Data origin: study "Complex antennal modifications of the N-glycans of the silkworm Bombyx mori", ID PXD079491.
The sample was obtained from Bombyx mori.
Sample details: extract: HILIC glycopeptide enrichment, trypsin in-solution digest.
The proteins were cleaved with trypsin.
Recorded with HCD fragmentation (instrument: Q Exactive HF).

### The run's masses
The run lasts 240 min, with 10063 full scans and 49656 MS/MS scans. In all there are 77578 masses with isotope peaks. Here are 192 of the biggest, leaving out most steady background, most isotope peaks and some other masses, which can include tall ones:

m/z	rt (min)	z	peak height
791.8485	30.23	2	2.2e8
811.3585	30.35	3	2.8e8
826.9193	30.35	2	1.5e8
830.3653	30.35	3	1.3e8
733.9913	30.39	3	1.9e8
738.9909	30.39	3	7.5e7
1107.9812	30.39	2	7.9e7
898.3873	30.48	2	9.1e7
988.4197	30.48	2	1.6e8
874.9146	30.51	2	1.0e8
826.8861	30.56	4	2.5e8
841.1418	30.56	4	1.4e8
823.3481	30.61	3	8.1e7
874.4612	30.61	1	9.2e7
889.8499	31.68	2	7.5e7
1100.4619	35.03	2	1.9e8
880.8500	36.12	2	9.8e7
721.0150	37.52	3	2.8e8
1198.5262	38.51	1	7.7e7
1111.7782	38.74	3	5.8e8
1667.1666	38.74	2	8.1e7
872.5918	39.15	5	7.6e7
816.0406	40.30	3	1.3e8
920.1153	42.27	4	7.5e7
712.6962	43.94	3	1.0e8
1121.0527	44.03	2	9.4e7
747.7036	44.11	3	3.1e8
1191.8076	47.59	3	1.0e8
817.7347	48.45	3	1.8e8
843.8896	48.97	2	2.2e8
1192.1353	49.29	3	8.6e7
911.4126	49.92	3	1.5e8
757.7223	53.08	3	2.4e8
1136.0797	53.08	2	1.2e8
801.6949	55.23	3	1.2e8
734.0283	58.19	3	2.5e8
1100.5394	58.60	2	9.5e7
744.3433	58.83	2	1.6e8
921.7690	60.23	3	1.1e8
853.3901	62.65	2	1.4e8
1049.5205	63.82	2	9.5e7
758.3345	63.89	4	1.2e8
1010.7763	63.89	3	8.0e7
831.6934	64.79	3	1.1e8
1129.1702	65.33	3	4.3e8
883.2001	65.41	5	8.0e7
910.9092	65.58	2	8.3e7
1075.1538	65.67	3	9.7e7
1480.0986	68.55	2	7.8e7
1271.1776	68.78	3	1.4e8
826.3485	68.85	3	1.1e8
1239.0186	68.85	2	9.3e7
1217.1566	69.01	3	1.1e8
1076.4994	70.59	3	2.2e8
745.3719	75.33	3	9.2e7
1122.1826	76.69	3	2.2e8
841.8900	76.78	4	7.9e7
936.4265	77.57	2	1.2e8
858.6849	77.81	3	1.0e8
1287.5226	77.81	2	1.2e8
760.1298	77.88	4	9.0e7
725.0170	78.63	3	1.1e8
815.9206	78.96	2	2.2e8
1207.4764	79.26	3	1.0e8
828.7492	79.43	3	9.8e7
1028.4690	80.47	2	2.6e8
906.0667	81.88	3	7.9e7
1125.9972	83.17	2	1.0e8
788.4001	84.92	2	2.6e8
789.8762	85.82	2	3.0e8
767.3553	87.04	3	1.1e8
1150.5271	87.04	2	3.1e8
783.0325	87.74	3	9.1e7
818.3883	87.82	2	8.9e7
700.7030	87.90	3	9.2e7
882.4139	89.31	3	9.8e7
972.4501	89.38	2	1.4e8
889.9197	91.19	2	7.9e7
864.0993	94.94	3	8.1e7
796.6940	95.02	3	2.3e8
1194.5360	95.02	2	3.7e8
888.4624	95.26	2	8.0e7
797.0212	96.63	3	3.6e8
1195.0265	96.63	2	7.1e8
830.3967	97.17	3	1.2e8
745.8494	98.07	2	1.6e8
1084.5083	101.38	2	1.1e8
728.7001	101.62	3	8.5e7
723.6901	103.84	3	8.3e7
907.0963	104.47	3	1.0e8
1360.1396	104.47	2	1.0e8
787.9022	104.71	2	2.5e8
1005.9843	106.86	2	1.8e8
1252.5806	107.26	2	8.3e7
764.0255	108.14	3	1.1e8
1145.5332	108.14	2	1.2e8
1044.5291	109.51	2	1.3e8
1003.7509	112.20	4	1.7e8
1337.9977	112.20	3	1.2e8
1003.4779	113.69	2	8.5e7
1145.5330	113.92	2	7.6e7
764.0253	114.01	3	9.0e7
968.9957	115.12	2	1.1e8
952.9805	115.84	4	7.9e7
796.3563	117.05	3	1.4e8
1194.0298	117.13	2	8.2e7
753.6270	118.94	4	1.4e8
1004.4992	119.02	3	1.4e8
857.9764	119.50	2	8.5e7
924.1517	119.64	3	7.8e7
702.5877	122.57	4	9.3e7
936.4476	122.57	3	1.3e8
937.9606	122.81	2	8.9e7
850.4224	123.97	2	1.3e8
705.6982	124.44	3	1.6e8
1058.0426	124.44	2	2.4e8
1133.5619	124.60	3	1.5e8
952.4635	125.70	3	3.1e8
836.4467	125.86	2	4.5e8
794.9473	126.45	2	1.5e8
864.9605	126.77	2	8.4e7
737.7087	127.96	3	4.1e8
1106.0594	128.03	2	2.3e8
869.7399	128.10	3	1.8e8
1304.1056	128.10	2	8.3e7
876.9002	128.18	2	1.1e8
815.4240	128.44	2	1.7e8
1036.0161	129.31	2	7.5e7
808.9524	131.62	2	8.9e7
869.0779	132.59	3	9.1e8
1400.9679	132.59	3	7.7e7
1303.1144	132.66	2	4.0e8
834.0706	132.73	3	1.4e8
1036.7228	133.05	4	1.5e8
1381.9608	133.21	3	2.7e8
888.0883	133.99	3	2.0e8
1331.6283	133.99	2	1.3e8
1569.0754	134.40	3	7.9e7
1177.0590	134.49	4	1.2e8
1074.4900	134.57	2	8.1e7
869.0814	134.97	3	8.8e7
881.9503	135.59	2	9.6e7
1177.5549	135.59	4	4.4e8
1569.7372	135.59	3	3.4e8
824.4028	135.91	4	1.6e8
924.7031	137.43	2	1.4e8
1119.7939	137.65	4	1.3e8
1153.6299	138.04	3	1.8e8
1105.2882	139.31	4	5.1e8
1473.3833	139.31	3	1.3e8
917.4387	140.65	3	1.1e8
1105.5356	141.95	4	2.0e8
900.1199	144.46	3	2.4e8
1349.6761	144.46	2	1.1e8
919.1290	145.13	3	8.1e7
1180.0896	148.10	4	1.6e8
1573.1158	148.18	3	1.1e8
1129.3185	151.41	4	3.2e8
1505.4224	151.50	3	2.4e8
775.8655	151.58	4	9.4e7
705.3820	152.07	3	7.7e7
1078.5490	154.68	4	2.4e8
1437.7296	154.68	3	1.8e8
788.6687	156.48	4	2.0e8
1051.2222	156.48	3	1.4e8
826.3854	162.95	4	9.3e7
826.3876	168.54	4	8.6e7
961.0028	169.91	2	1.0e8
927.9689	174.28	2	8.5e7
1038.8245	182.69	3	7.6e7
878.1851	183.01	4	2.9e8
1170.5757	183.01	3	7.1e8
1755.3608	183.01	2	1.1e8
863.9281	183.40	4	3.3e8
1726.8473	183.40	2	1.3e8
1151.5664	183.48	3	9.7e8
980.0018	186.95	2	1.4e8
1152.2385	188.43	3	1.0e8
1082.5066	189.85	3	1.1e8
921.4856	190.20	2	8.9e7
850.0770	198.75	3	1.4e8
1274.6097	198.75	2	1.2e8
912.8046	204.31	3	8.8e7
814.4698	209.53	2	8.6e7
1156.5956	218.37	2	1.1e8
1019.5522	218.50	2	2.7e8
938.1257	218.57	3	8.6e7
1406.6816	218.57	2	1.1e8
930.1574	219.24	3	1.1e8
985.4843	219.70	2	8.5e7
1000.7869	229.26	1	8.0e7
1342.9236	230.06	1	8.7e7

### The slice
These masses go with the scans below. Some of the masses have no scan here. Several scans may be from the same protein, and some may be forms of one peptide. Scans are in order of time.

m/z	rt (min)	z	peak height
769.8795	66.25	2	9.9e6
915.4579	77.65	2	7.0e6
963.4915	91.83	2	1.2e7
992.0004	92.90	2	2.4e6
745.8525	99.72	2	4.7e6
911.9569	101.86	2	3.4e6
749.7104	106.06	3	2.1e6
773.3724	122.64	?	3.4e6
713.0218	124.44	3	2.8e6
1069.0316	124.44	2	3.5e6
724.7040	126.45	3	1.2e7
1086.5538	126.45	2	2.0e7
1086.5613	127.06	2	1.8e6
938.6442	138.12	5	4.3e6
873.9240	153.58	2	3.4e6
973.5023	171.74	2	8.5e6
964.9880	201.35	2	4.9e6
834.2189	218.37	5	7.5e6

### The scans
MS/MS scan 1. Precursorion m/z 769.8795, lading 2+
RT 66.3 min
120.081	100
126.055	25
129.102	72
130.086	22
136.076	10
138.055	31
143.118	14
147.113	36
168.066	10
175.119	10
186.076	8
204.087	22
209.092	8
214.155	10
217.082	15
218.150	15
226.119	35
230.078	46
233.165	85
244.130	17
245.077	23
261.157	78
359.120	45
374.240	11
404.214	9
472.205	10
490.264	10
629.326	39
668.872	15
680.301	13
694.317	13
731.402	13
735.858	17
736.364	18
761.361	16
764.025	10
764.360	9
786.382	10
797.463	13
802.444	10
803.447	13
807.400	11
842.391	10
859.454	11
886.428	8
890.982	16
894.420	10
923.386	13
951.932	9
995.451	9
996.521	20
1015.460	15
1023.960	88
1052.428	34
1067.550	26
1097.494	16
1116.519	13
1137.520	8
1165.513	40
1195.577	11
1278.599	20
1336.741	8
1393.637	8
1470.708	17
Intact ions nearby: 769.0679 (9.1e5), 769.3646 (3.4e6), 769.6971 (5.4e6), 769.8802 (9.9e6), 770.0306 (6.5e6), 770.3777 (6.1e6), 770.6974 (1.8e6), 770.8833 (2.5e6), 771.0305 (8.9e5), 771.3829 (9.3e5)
Fragment assignments:
129.10  y1-H2O
130.09  y1-NH3
147.11  y1
230.08  b2
244.13  y2-NH3
261.16  y2
359.12  b3
374.24  y3
472.21  b4
680.30  b6
731.40  y6
761.36  p-NH3²⁺
859.45  y7
923.39  b8
996.52  y8
1052.43  b9
1067.55  y9
1137.52  a10
1165.51  b10
1278.60  b11
Call: NDEIAHQDELINK (confidence 99%)
Source protein: Myosin heavy chain, muscle (A0A8R2QYX1)

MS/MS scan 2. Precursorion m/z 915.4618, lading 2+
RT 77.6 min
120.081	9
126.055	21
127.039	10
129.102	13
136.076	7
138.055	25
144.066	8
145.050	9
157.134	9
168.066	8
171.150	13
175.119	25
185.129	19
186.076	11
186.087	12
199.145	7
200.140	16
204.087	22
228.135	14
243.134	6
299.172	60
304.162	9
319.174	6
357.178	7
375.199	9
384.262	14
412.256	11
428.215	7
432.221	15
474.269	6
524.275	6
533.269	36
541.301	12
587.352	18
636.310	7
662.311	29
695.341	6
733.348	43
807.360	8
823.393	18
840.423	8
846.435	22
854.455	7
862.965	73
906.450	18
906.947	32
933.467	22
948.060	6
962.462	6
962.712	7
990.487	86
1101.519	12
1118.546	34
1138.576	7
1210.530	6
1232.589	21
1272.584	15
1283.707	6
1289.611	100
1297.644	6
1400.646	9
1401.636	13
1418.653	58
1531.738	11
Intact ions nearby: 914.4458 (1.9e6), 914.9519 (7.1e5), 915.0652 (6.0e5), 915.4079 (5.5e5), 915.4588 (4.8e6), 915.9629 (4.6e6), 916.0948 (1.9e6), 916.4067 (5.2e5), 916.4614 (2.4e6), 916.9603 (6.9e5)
Fragment assignments:
157.13  a2
175.12  y1
185.13  b2
186.09  internal-AN
200.14  internal-NL-CO
228.14  internal-NL
243.13  internal-LE
299.17  b3
304.16  y2
357.18  internal-NLE
384.26  a4
412.26  b4
428.22  internal-ANLE
432.22  y3
524.28  b5-NH3
533.27  y4
541.30  b5
662.31  y5
695.34  b7-NH3
733.35  y6
823.39  y15²⁺
840.42  b8
846.44  y7
906.45  p-H2O²⁺
906.95  p-NH3²⁺
933.47  y8
990.49  y9
1101.52  y10-NH3
1118.55  y10
1232.59  y11
1272.58  y12-NH3
1289.61  y12
1297.64  b13
1400.65  y13-H2O
1401.64  y13-NH3
1418.65  y13
1531.74  y14
Call: LANLEGNQGSLAETQER (confidence 99%)
Source protein: Myosin heavy chain, muscle (A0A8R2QYX1)

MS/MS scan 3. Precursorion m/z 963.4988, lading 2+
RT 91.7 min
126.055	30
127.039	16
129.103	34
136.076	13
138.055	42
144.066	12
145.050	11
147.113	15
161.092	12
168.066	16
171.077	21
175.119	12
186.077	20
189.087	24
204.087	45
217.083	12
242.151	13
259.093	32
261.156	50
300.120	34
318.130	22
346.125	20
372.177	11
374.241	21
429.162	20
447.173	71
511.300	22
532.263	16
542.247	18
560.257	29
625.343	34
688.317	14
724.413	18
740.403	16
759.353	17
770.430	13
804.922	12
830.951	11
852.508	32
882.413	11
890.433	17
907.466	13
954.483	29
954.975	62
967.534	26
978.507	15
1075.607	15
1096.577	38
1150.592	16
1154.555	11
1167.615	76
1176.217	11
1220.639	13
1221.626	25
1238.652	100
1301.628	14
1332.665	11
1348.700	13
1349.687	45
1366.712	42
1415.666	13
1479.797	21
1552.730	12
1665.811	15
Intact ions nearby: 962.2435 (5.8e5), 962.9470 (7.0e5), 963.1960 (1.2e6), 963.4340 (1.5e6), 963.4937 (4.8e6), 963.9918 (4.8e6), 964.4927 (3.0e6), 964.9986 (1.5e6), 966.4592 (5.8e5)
Fragment assignments:
129.10  y1-H2O
147.11  y1
161.09  a2
171.08  b2-H2O
189.09  b2
217.08  internal-SE
242.15  internal-LQ
259.09  internal-EE
261.16  y2
300.12  b3-H2O
318.13  b3
346.13  internal-SEE
372.18  internal-EEL
374.24  y3
429.16  b4-H2O
447.17  b4
511.30  y4
532.26  a5
542.25  b5-H2O
560.26  b5
625.34  y5
688.32  b6
724.41  y6
740.40  y13²⁺
759.35  b7
804.92  y14²⁺
852.51  y7
890.43  b16²⁺
954.48  p-H2O²⁺
954.98  p-NH3²⁺
967.53  y8
1096.58  y9
1150.59  y10-NH3
1167.62  y10
1220.64  y11-H2O
1221.63  y11-NH3
1238.65  y11
1301.63  b12
1348.70  y12-H2O
1349.69  y12-NH3
1366.71  y12
1415.67  b13
1479.80  y13
1552.73  b14
1665.81  b15
Call: TSEELQAAEDKVNHLNK (confidence 99%)
Source protein: Myosin heavy chain, muscle (A0A8R2QYX1)

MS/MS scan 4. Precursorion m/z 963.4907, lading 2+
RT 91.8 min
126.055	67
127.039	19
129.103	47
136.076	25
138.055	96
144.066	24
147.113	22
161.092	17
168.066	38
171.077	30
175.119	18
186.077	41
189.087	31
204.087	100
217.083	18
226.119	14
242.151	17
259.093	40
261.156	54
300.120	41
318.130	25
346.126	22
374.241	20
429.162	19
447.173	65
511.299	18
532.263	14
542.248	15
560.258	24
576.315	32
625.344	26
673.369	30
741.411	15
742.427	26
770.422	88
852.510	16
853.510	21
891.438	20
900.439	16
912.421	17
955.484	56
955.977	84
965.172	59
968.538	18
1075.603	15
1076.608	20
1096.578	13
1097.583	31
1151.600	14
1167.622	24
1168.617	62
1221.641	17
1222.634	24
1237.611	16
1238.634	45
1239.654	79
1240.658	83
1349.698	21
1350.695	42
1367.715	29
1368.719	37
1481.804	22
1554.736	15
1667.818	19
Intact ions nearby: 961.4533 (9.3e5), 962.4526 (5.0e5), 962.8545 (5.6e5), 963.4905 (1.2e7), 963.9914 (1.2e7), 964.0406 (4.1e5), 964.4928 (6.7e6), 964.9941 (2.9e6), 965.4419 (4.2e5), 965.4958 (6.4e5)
Same precursor as scan 3 and at about the same time. Shared peaks include that scan's y1, y2, y3, y4, y5, y7, y9 and y10.
Fragment assignments:
129.10  y1-H2O
147.11  y1
161.09  a2
171.08  b2-H2O
189.09  b2
261.16  y2
300.12  b3-H2O
318.13  b3
346.13  internal-SEE
374.24  y3
429.16  b4-H2O
447.17  b4
511.30  y4
532.26  a5
542.25  b5-H2O
560.26  b5
625.34  y5
852.51  y7
1096.58  y9
1167.62  y10
Call: TSEELQAAEDKVNHLNK (confidence 99%)
Source protein: Myosin heavy chain, muscle (A0A8R2QYX1)

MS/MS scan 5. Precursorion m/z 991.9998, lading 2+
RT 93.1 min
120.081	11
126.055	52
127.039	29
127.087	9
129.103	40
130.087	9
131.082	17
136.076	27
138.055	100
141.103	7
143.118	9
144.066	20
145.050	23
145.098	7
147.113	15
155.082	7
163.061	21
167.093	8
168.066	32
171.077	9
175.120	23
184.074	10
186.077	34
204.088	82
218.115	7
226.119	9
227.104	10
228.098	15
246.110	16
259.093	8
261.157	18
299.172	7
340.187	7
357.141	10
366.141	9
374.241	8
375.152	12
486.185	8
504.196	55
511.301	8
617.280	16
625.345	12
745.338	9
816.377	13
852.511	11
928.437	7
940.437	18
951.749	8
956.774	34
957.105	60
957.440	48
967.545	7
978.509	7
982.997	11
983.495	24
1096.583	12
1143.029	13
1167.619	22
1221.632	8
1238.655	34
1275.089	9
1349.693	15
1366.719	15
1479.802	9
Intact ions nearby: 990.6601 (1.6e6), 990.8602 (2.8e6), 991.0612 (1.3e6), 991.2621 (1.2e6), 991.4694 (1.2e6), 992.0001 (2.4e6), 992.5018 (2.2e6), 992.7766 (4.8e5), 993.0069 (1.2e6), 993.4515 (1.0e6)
Relative to scan 3, the neutral mass is about 57.00 Da heavier. The peaks in common include that scan's y5, y7, y8, y9, y10, y11, y12 and y13.
Fragment assignments:
129.10  y1-H2O
130.09  y1-NH3
131.08  a1
147.11  y1
218.12  a2
228.10  b2-H2O
246.11  b2
261.16  y2
357.14  b3-H2O
374.24  y3
375.15  b3
486.19  b4-H2O
504.20  b4
511.30  y4
617.28  b5
625.35  y5
745.34  b6
816.38  b7
852.51  y7
967.55  y8
983.00  p-H2O²⁺
983.50  p-H2O²⁺ isotope
1096.58  y9
1167.62  y10
1221.63  y11-NH3
1238.66  y11
1349.69  y12-NH3
1366.72  y12
1479.80  y13
Call: [Carbamidomethyl]-TSEELQAAEDKVNHLNK (confidence 70%)
Source protein: Myosin heavy chain, muscle (A0A8R2QYX1), if the peptide is right

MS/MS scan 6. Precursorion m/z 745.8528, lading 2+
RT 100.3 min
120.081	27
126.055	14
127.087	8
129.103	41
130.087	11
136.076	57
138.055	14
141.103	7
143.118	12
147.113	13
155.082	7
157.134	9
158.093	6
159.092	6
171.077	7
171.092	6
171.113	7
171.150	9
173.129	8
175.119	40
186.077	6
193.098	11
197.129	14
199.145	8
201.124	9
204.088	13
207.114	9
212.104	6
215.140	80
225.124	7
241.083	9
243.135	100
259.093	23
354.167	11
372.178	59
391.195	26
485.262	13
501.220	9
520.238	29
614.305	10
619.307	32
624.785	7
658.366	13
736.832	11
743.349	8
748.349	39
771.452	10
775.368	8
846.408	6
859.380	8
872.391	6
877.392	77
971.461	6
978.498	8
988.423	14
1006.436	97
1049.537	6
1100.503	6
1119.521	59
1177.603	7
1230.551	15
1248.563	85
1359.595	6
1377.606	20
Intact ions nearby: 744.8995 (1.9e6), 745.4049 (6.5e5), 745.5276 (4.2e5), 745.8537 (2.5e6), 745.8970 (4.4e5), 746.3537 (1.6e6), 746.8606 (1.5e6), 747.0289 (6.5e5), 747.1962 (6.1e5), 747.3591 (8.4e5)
Fragment assignments:
158.09  y1-NH3
175.12  y1
215.14  a2
225.12  b2-H2O
241.08  internal-EE-H2O
243.14  b2
259.09  internal-EE
354.17  b3-H2O
372.18  b3
391.20  y3
485.26  b4
501.22  internal-EELE
520.24  y4
614.31  b5
619.31  y5
624.79  y10²⁺
743.35  b6
748.35  y6
859.38  y7-H2O
872.39  b7
877.39  y7
971.46  b8
988.42  y8-H2O
1006.44  y8
1100.50  b9
1119.52  y9
1230.55  y10-H2O
1248.56  y10
1359.60  y11-H2O
1377.61  y11
Call: IEELEEEVESER (confidence 99%)
Source protein: Myosin heavy chain, muscle (A0A8R2QYX1)

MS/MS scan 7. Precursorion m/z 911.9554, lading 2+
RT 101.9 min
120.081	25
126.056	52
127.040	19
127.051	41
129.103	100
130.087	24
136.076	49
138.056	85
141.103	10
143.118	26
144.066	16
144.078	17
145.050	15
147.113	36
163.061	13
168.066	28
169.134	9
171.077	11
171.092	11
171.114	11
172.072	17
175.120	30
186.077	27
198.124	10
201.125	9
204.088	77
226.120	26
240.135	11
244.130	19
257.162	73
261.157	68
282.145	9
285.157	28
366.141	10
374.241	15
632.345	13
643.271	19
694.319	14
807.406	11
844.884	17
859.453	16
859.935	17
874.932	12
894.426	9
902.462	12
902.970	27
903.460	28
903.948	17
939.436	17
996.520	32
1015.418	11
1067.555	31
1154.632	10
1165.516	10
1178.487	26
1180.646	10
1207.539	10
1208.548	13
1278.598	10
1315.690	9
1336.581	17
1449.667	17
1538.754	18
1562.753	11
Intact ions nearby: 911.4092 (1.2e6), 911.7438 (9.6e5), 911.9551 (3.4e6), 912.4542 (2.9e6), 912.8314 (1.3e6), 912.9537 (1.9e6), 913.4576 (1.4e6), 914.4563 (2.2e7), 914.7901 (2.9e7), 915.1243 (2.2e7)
Against scan 1, the neutral mass is about 284.15 Da heavier. Recurring here: that scan's y1, y2, y3, y7, y8 and y9. Moved by the same mass: scan 1's b3 to 643.27 (b5 here), b8 to 1207.54 (b10 here), b9 to 1336.58 (b11 here), b10 to 1449.67 (b12 here), b11 to 1562.75 (b13 here).
Fragment assignments:
129.10  y1-H2O
130.09  y1-NH3
144.08  a1
147.11  y1
172.07  b1
244.13  y2-NH3
257.16  a2
261.16  y2
285.16  b2
374.24  y3
643.27  b5
859.45  y7
996.52  y8
1067.56  y9
1180.65  y10
1207.54  b10
1208.55  b10 isotope
1336.58  b11
1449.67  b12
1538.75  y13
1562.75  b13
Call: [Carbamidomethyl]-NLNDEIAHQDELINK (confidence 85%)
Source protein: Myosin heavy chain, muscle (A0A8R2QYX1)

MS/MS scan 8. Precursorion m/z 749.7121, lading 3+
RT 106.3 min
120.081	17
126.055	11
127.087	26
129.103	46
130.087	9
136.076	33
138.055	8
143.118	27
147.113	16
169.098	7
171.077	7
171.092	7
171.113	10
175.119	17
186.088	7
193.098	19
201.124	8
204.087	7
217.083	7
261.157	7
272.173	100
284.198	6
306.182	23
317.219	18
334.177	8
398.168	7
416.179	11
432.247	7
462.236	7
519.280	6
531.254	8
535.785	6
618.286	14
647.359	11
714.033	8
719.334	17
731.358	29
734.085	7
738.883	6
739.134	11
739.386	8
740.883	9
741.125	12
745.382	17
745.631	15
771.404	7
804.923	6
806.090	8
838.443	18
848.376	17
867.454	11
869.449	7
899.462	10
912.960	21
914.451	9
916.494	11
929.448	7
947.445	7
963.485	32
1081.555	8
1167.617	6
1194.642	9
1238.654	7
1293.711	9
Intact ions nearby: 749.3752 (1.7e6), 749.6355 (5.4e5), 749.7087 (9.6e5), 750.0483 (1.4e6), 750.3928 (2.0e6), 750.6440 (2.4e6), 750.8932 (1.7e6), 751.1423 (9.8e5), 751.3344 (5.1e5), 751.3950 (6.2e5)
Fragment assignments: no ion series assigned
Call: unknown

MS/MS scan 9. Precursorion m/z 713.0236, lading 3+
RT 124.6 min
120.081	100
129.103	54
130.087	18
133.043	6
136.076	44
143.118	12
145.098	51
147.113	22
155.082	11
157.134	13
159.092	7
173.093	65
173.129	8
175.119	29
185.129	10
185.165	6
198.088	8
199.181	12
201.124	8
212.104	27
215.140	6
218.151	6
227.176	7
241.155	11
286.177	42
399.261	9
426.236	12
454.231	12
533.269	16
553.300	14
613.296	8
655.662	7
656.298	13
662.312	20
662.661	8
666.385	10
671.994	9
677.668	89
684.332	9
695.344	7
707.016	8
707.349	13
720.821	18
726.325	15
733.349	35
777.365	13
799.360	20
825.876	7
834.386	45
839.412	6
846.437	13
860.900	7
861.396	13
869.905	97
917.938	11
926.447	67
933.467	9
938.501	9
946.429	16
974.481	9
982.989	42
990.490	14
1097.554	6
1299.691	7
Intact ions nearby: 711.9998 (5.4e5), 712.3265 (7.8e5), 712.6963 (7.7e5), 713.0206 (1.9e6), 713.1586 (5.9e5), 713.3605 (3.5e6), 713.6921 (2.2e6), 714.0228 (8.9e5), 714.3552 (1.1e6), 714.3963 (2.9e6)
Compared with scan 2, the neutral mass is about 307.14 Da heavier. Recurring here: scan 2's y1, y4, y5, y6, y7, y8 and y9.
Fragment assignments:
145.10  a2
155.08  b2-H2O
157.13  internal-AL-CO
173.09  b2
173.13  internal-SL-CO
175.12  y1
185.13  internal-AL
199.18  internal-LL-CO
201.12  internal-SL
227.18  internal-LL
286.18  b3
399.26  b4
533.27  y4
655.66  y18³⁺
662.31  y5
707.02  p-H2O³⁺
707.35  p-NH3³⁺
720.82  y13²⁺
733.35  y6
777.37  y14²⁺
825.88  y15-NH3²⁺
834.39  y15²⁺
846.44  y7
860.90  y16-H2O²⁺
861.40  y16-NH3²⁺
869.91  y16²⁺
917.94  y17-NH3²⁺
926.45  y17²⁺
933.47  y8
974.48  y18-NH3²⁺
982.99  y18²⁺
990.49  y9
Call: TALLANLEGNQGSLAETQER, carrying a sodium ion in place of a proton (+21.982 Da) at an undetermined site (confidence 90%)
Source protein: Myosin heavy chain, muscle (A0A8R2QYX1)

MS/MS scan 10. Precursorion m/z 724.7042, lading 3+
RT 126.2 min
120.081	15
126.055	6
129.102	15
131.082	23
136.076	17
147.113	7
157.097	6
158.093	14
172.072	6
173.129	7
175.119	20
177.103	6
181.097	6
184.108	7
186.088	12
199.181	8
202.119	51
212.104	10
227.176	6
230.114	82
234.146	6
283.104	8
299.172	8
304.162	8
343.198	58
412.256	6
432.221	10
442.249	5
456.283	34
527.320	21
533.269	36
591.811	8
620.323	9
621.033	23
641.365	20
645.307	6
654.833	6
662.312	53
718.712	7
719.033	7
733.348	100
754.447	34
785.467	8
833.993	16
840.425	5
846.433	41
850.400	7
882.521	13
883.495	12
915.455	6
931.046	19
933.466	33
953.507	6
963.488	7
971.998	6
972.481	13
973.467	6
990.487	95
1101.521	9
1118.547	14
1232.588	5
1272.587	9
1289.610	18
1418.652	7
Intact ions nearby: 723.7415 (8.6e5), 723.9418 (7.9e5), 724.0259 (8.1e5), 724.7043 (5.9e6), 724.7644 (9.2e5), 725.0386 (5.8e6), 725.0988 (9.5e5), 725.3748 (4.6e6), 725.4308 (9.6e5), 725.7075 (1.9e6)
Compared with scan 9, the neutral mass is about 35.04 Da heavier. Shared peaks include that scan's y1, y4, y5, y6, y7, y8 and y9.
Fragment assignments:
131.08  a1
158.09  y1-NH3
172.07  internal-GN
175.12  y1
186.09  internal-AN
199.18  internal-LL-CO
202.12  a2
212.10  b2-H2O
227.18  internal-LL
230.11  b2
299.17  internal-LAN
304.16  y2
343.20  b3
412.26  internal-LLAN
432.22  y3
456.28  b4
527.32  b5
533.27  y4
641.37  b6
645.31  y12²⁺
662.31  y5
719.03  p-NH3³⁺
733.35  y6
754.45  b7
846.43  y7
850.40  y16-NH3²⁺
883.50  b8
915.46  y17²⁺
933.47  y8
963.49  y18-NH3²⁺
972.00  y18²⁺
972.48  y9-H2O
973.47  y9-NH3
990.49  y9
1101.52  y10-NH3
1118.55  y10
1232.59  y11
1272.59  y12-NH3
1289.61  y12
1418.65  y13
Call: [Carbamidomethyl]-TALLANLEGNQGSLAETQER (confidence 60%)
Source protein: Myosin heavy chain, muscle (A0A8R2QYX1), if the peptide is right

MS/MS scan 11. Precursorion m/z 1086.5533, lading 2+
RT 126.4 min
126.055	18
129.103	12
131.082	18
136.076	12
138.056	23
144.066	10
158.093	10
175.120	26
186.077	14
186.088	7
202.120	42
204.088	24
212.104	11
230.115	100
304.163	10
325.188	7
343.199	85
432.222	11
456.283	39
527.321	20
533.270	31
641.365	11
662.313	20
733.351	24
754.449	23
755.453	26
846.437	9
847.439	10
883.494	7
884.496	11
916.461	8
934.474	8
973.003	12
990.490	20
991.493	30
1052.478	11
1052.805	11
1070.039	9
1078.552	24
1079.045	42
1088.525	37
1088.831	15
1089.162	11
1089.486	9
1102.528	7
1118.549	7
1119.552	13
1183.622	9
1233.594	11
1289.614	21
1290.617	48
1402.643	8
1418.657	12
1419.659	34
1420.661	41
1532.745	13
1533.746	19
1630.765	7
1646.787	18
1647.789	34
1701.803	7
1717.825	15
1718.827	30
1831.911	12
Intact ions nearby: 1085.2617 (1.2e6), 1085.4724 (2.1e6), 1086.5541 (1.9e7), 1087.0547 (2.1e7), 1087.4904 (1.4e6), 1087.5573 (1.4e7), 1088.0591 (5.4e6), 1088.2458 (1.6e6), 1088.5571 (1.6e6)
Relative to scan 9, this peptide measures about 35.04 Da heavier. The peaks in common include that scan's y1, y4, y5, y6, y7 and y9.
Fragment assignments:
131.08  a1
158.09  y1-NH3
175.12  y1
186.09  internal-AN
202.12  a2
212.10  b2-H2O
230.12  b2
304.16  y2
325.19  b3-H2O
343.20  b3
432.22  y3
456.28  b4
527.32  b5
533.27  y4
641.37  b6
662.31  y5
733.35  y6
754.45  b7
846.44  y7
883.49  b8
990.49  y9
1118.55  y10
1289.61  y12
1418.66  y13
Call: [Carbamidomethyl]-TALLANLEGNQGSLAETQER (confidence 75%)
Source protein: Myosin heavy chain, muscle (A0A8R2QYX1), if the peptide is right

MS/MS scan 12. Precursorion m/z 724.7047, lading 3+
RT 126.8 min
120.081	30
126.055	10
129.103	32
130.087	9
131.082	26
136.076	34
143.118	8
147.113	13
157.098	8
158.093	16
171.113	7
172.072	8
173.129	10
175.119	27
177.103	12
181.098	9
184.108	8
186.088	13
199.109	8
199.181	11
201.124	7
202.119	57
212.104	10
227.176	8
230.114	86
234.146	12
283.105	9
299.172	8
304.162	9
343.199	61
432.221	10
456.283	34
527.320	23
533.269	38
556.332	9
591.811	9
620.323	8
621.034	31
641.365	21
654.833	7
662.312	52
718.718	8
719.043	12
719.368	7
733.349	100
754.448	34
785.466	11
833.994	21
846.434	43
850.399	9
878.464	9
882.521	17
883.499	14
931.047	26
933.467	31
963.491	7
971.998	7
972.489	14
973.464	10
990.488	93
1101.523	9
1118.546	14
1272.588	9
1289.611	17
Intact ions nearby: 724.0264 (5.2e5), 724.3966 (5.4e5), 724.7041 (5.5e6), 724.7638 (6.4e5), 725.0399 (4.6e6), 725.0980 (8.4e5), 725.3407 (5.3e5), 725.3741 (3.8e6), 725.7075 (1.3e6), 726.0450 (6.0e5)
Against scan 9, this peptide measures about 35.04 Da heavier. The peaks in common include that scan's y1, y4, y5, y6, y7, y8 and y9.
Fragment assignments:
131.08  a1
158.09  y1-NH3
172.07  internal-GN
173.13  internal-SL-CO
175.12  y1
186.09  internal-AN
199.18  internal-LL-CO
201.12  internal-SL
202.12  a2
212.10  b2-H2O
227.18  internal-LL
230.11  b2
299.17  internal-LAN
304.16  y2
343.20  b3
432.22  y3
456.28  b4
527.32  b5
533.27  y4
641.37  b6
662.31  y5
733.35  y6
754.45  b7
846.43  y7
850.40  y16-NH3²⁺
883.50  b8
933.47  y8
963.49  y18-NH3²⁺
972.00  y18²⁺
973.46  y9-NH3
990.49  y9
1101.52  y10-NH3
1118.55  y10
1272.59  y12-NH3
1289.61  y12
Call: [Carbamidomethyl]-TALLANLEGNQGSLAETQER (confidence 70%)
Source protein: Myosin heavy chain, muscle (A0A8R2QYX1), if the peptide is right

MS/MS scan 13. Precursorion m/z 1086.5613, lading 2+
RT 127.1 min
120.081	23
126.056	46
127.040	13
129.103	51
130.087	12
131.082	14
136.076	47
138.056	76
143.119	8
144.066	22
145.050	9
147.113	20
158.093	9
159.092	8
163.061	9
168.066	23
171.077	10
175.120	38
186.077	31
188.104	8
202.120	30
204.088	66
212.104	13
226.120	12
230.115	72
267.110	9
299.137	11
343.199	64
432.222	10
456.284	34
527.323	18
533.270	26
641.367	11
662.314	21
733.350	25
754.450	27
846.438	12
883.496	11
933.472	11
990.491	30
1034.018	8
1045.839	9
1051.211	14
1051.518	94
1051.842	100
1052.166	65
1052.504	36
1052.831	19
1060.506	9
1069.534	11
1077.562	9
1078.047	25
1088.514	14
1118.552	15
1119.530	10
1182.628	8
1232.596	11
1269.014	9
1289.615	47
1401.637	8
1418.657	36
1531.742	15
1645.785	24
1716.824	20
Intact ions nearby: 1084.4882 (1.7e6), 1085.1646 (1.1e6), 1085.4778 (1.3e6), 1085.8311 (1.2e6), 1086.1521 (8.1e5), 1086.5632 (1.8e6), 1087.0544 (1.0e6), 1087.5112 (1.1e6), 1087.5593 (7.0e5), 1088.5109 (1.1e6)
Compared with scan 9, the neutral mass is about 35.06 Da heavier. Shared peaks include scan 9's y1, y4, y5, y6, y7, y8 and y9.
Fragment assignments:
131.08  a1
158.09  y1-NH3
175.12  y1
202.12  a2
212.10  b2-H2O
230.12  b2
343.20  b3
432.22  y3
456.28  b4
527.32  b5
533.27  y4
641.37  b6
662.31  y5
733.35  y6
754.45  b7
846.44  y7
883.50  b8
933.47  y8
990.49  y9
1078.05  p-NH3²⁺
1118.55  y10
1182.63  b11
1232.60  y11
1289.62  y12
1401.64  y13-NH3
1418.66  y13
1531.74  y14
1645.79  y15
1716.82  y16
Call: [Carbamidomethyl]-TALLANLEGNQGSLAETQER (confidence 70%)
Source protein: Myosin heavy chain, muscle (A0A8R2QYX1), if the peptide is right

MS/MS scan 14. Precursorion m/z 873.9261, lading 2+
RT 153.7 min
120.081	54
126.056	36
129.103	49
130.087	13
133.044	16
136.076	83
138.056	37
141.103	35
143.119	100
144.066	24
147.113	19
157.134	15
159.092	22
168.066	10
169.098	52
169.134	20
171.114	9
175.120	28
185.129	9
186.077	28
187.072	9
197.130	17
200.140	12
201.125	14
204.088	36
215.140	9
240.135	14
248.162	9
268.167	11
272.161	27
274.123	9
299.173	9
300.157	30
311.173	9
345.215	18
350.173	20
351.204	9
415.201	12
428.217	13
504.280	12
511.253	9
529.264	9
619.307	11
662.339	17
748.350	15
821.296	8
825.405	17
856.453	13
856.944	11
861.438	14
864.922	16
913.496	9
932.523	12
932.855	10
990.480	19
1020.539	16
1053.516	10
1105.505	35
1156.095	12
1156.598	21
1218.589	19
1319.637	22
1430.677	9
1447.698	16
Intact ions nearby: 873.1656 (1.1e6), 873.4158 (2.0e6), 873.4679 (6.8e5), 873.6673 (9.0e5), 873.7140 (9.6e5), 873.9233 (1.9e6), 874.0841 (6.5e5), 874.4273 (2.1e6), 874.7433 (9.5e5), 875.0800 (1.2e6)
Fragment assignments:
143.12  a1
171.11  b1
175.12  y1
272.16  a2
300.16  b2
428.22  b3
504.28  y4
511.25  b4-H2O
529.26  b4
619.31  y5
748.35  y6
861.44  y7
864.92  p-H2O²⁺
990.48  y8
1105.51  y9
1218.59  y10
1319.64  y11
1430.68  y12-NH3
1447.70  y12
Call: [Carbamidomethyl]-LEQTLDELEDSLER (confidence 85%)
Source protein: Myosin heavy chain, muscle (A0A8R2QYX1)

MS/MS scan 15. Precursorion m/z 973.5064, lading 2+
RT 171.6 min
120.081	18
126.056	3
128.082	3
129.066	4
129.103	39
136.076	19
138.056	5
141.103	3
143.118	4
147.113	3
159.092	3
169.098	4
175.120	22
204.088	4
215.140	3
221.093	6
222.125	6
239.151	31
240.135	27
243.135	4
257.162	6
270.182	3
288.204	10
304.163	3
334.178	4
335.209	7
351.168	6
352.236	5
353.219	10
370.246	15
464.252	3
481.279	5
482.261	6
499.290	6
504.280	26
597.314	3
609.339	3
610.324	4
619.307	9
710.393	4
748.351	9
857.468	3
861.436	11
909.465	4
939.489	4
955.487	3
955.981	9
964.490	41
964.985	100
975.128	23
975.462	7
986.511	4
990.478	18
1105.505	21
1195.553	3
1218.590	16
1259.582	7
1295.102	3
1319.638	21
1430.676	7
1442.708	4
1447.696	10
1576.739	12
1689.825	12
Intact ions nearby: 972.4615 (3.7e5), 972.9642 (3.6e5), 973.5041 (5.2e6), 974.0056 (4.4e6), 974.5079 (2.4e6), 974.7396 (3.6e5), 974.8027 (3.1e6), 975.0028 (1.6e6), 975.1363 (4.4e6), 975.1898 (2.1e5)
Compared with scan 14, the neutral mass is about 199.16 Da heavier. Recurring here: scan 14's y5, y6, y7, y8, y9, y10, y11 and y12.
Fragment assignments:
175.12  y1
215.14  internal-TL
239.15  b2-H2O
240.14  b2-NH3
243.14  internal-LE
257.16  b2
304.16  y2
352.24  b3-H2O
353.22  b3-NH3
370.25  b3
481.28  b4-H2O
482.26  b4-NH3
499.29  b4
504.28  y4
609.34  b5-H2O
610.32  b5-NH3
619.31  y5
710.39  b6-H2O
748.35  y6
861.44  y7
909.47  y15²⁺
939.49  b8-NH3
964.49  p-H2O²⁺
964.99  p-NH3²⁺
990.48  y8
1105.51  y9
1218.59  y10
1319.64  y11
1430.68  y12-NH3
1442.71  b12
1447.70  y12
1576.74  y13
1689.83  y14
Call: QKLEQTLDELEDSLER (confidence 99%)
Source protein: Myosin heavy chain, muscle (A0A8R2QYX1)

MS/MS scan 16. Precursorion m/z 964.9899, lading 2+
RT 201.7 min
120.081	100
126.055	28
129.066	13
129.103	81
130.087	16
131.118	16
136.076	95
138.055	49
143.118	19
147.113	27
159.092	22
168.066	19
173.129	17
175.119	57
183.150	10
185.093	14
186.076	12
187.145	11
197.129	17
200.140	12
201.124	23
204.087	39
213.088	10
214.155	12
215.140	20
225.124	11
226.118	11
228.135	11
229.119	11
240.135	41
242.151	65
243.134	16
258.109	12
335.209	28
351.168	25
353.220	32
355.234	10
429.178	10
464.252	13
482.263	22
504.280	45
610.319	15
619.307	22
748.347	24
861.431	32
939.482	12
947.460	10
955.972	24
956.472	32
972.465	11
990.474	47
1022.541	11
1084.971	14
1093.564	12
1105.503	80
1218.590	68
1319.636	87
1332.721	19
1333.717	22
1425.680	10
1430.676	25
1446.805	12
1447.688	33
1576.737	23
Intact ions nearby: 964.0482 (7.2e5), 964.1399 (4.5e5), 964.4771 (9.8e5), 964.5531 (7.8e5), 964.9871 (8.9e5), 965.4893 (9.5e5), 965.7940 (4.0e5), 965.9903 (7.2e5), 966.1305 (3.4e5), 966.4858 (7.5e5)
Compared with scan 15, the neutral mass is about 17.03 Da lighter. Shared peaks include that scan's y6, y7, y8, y9, y10, y11, y12 and y13. Shifted by that mass: that scan's b2 to 240.14, b3 to 353.22, b4 to 482.26, b12 to 1425.68.
Fragment assignments:
173.13  internal-SL-CO
175.12  y1
187.15  internal-TL-CO
197.13  internal-TL-H2O
201.12  internal-SL
215.14  internal-TL
225.12  internal-LE-H2O
229.12  internal-LD
240.14  b2
243.13  internal-LE
258.11  internal-EQ
335.21  b3-H2O
353.22  b3
464.25  b4-H2O
482.26  b4
504.28  y4
610.32  b5
619.31  y5
748.35  y6
861.43  y7
939.48  b8
955.97  p-H2O²⁺
956.47  p-NH3²⁺
972.47  y8-H2O
990.47  y8
1105.50  y9
1218.59  y10
1319.64  y11
1425.68  b12
1430.68  y12-NH3
1447.69  y12
1576.74  y13
Call: [Gln->pyro-Glu]-QKLEQTLDELEDSLER (confidence 99%)
Source protein: Myosin heavy chain, muscle (A0A8R2QYX1)

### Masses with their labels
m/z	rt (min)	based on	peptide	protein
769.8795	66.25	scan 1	NDEIAHQDELINK	Myosin heavy chain, muscle (A0A8R2QYX1)
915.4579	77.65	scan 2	LANLEGNQGSLAETQER	Myosin heavy chain, muscle (A0A8R2QYX1)
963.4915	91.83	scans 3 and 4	TSEELQAAEDKVNHLNK	Myosin heavy chain, muscle (A0A8R2QYX1)
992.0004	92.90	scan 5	[Carbamidomethyl]-TSEELQAAEDKVNHLNK (uncertain)	Myosin heavy chain, muscle (A0A8R2QYX1), if the peptide is right
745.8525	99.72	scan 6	IEELEEEVESER	Myosin heavy chain, muscle (A0A8R2QYX1)
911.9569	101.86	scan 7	[Carbamidomethyl]-NLNDEIAHQDELINK	Myosin heavy chain, muscle (A0A8R2QYX1)
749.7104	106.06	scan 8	unassigned	-
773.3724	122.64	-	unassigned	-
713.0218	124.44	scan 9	TALLANLEGNQGSLAETQER with a sodium ion in place of a proton (+21.982 Da); the site is not settled	Myosin heavy chain, muscle (A0A8R2QYX1)
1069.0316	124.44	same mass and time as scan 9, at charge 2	TALLANLEGNQGSLAETQER with a sodium ion in place of a proton (+21.982 Da); the site is not settled	Myosin heavy chain, muscle (A0A8R2QYX1)
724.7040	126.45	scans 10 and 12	[Carbamidomethyl]-TALLANLEGNQGSLAETQER (uncertain)	Myosin heavy chain, muscle (A0A8R2QYX1), if the peptide is right
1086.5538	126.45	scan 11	[Carbamidomethyl]-TALLANLEGNQGSLAETQER (uncertain)	Myosin heavy chain, muscle (A0A8R2QYX1), if the peptide is right
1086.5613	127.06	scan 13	[Carbamidomethyl]-TALLANLEGNQGSLAETQER (uncertain)	Myosin heavy chain, muscle (A0A8R2QYX1), if the peptide is right
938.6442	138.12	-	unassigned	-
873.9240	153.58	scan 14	[Carbamidomethyl]-LEQTLDELEDSLER	Myosin heavy chain, muscle (A0A8R2QYX1)
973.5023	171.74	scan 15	QKLEQTLDELEDSLER	Myosin heavy chain, muscle (A0A8R2QYX1)
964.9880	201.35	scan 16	[Gln->pyro-Glu]-QKLEQTLDELEDSLER	Myosin heavy chain, muscle (A0A8R2QYX1)
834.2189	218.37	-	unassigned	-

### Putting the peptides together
- Scans 1, 2, 3, 4, 6, 7, 9, 14, 15 and 16: 8 peptides of Myosin heavy chain, muscle (A0A8R2QYX1). These scans cover residues 890-909, 982-996, 1011-1027, 1030-1045 and 1120-1131 of its 1967 residues. Scans 5, 10, 11, 12 and 13 may belong here too.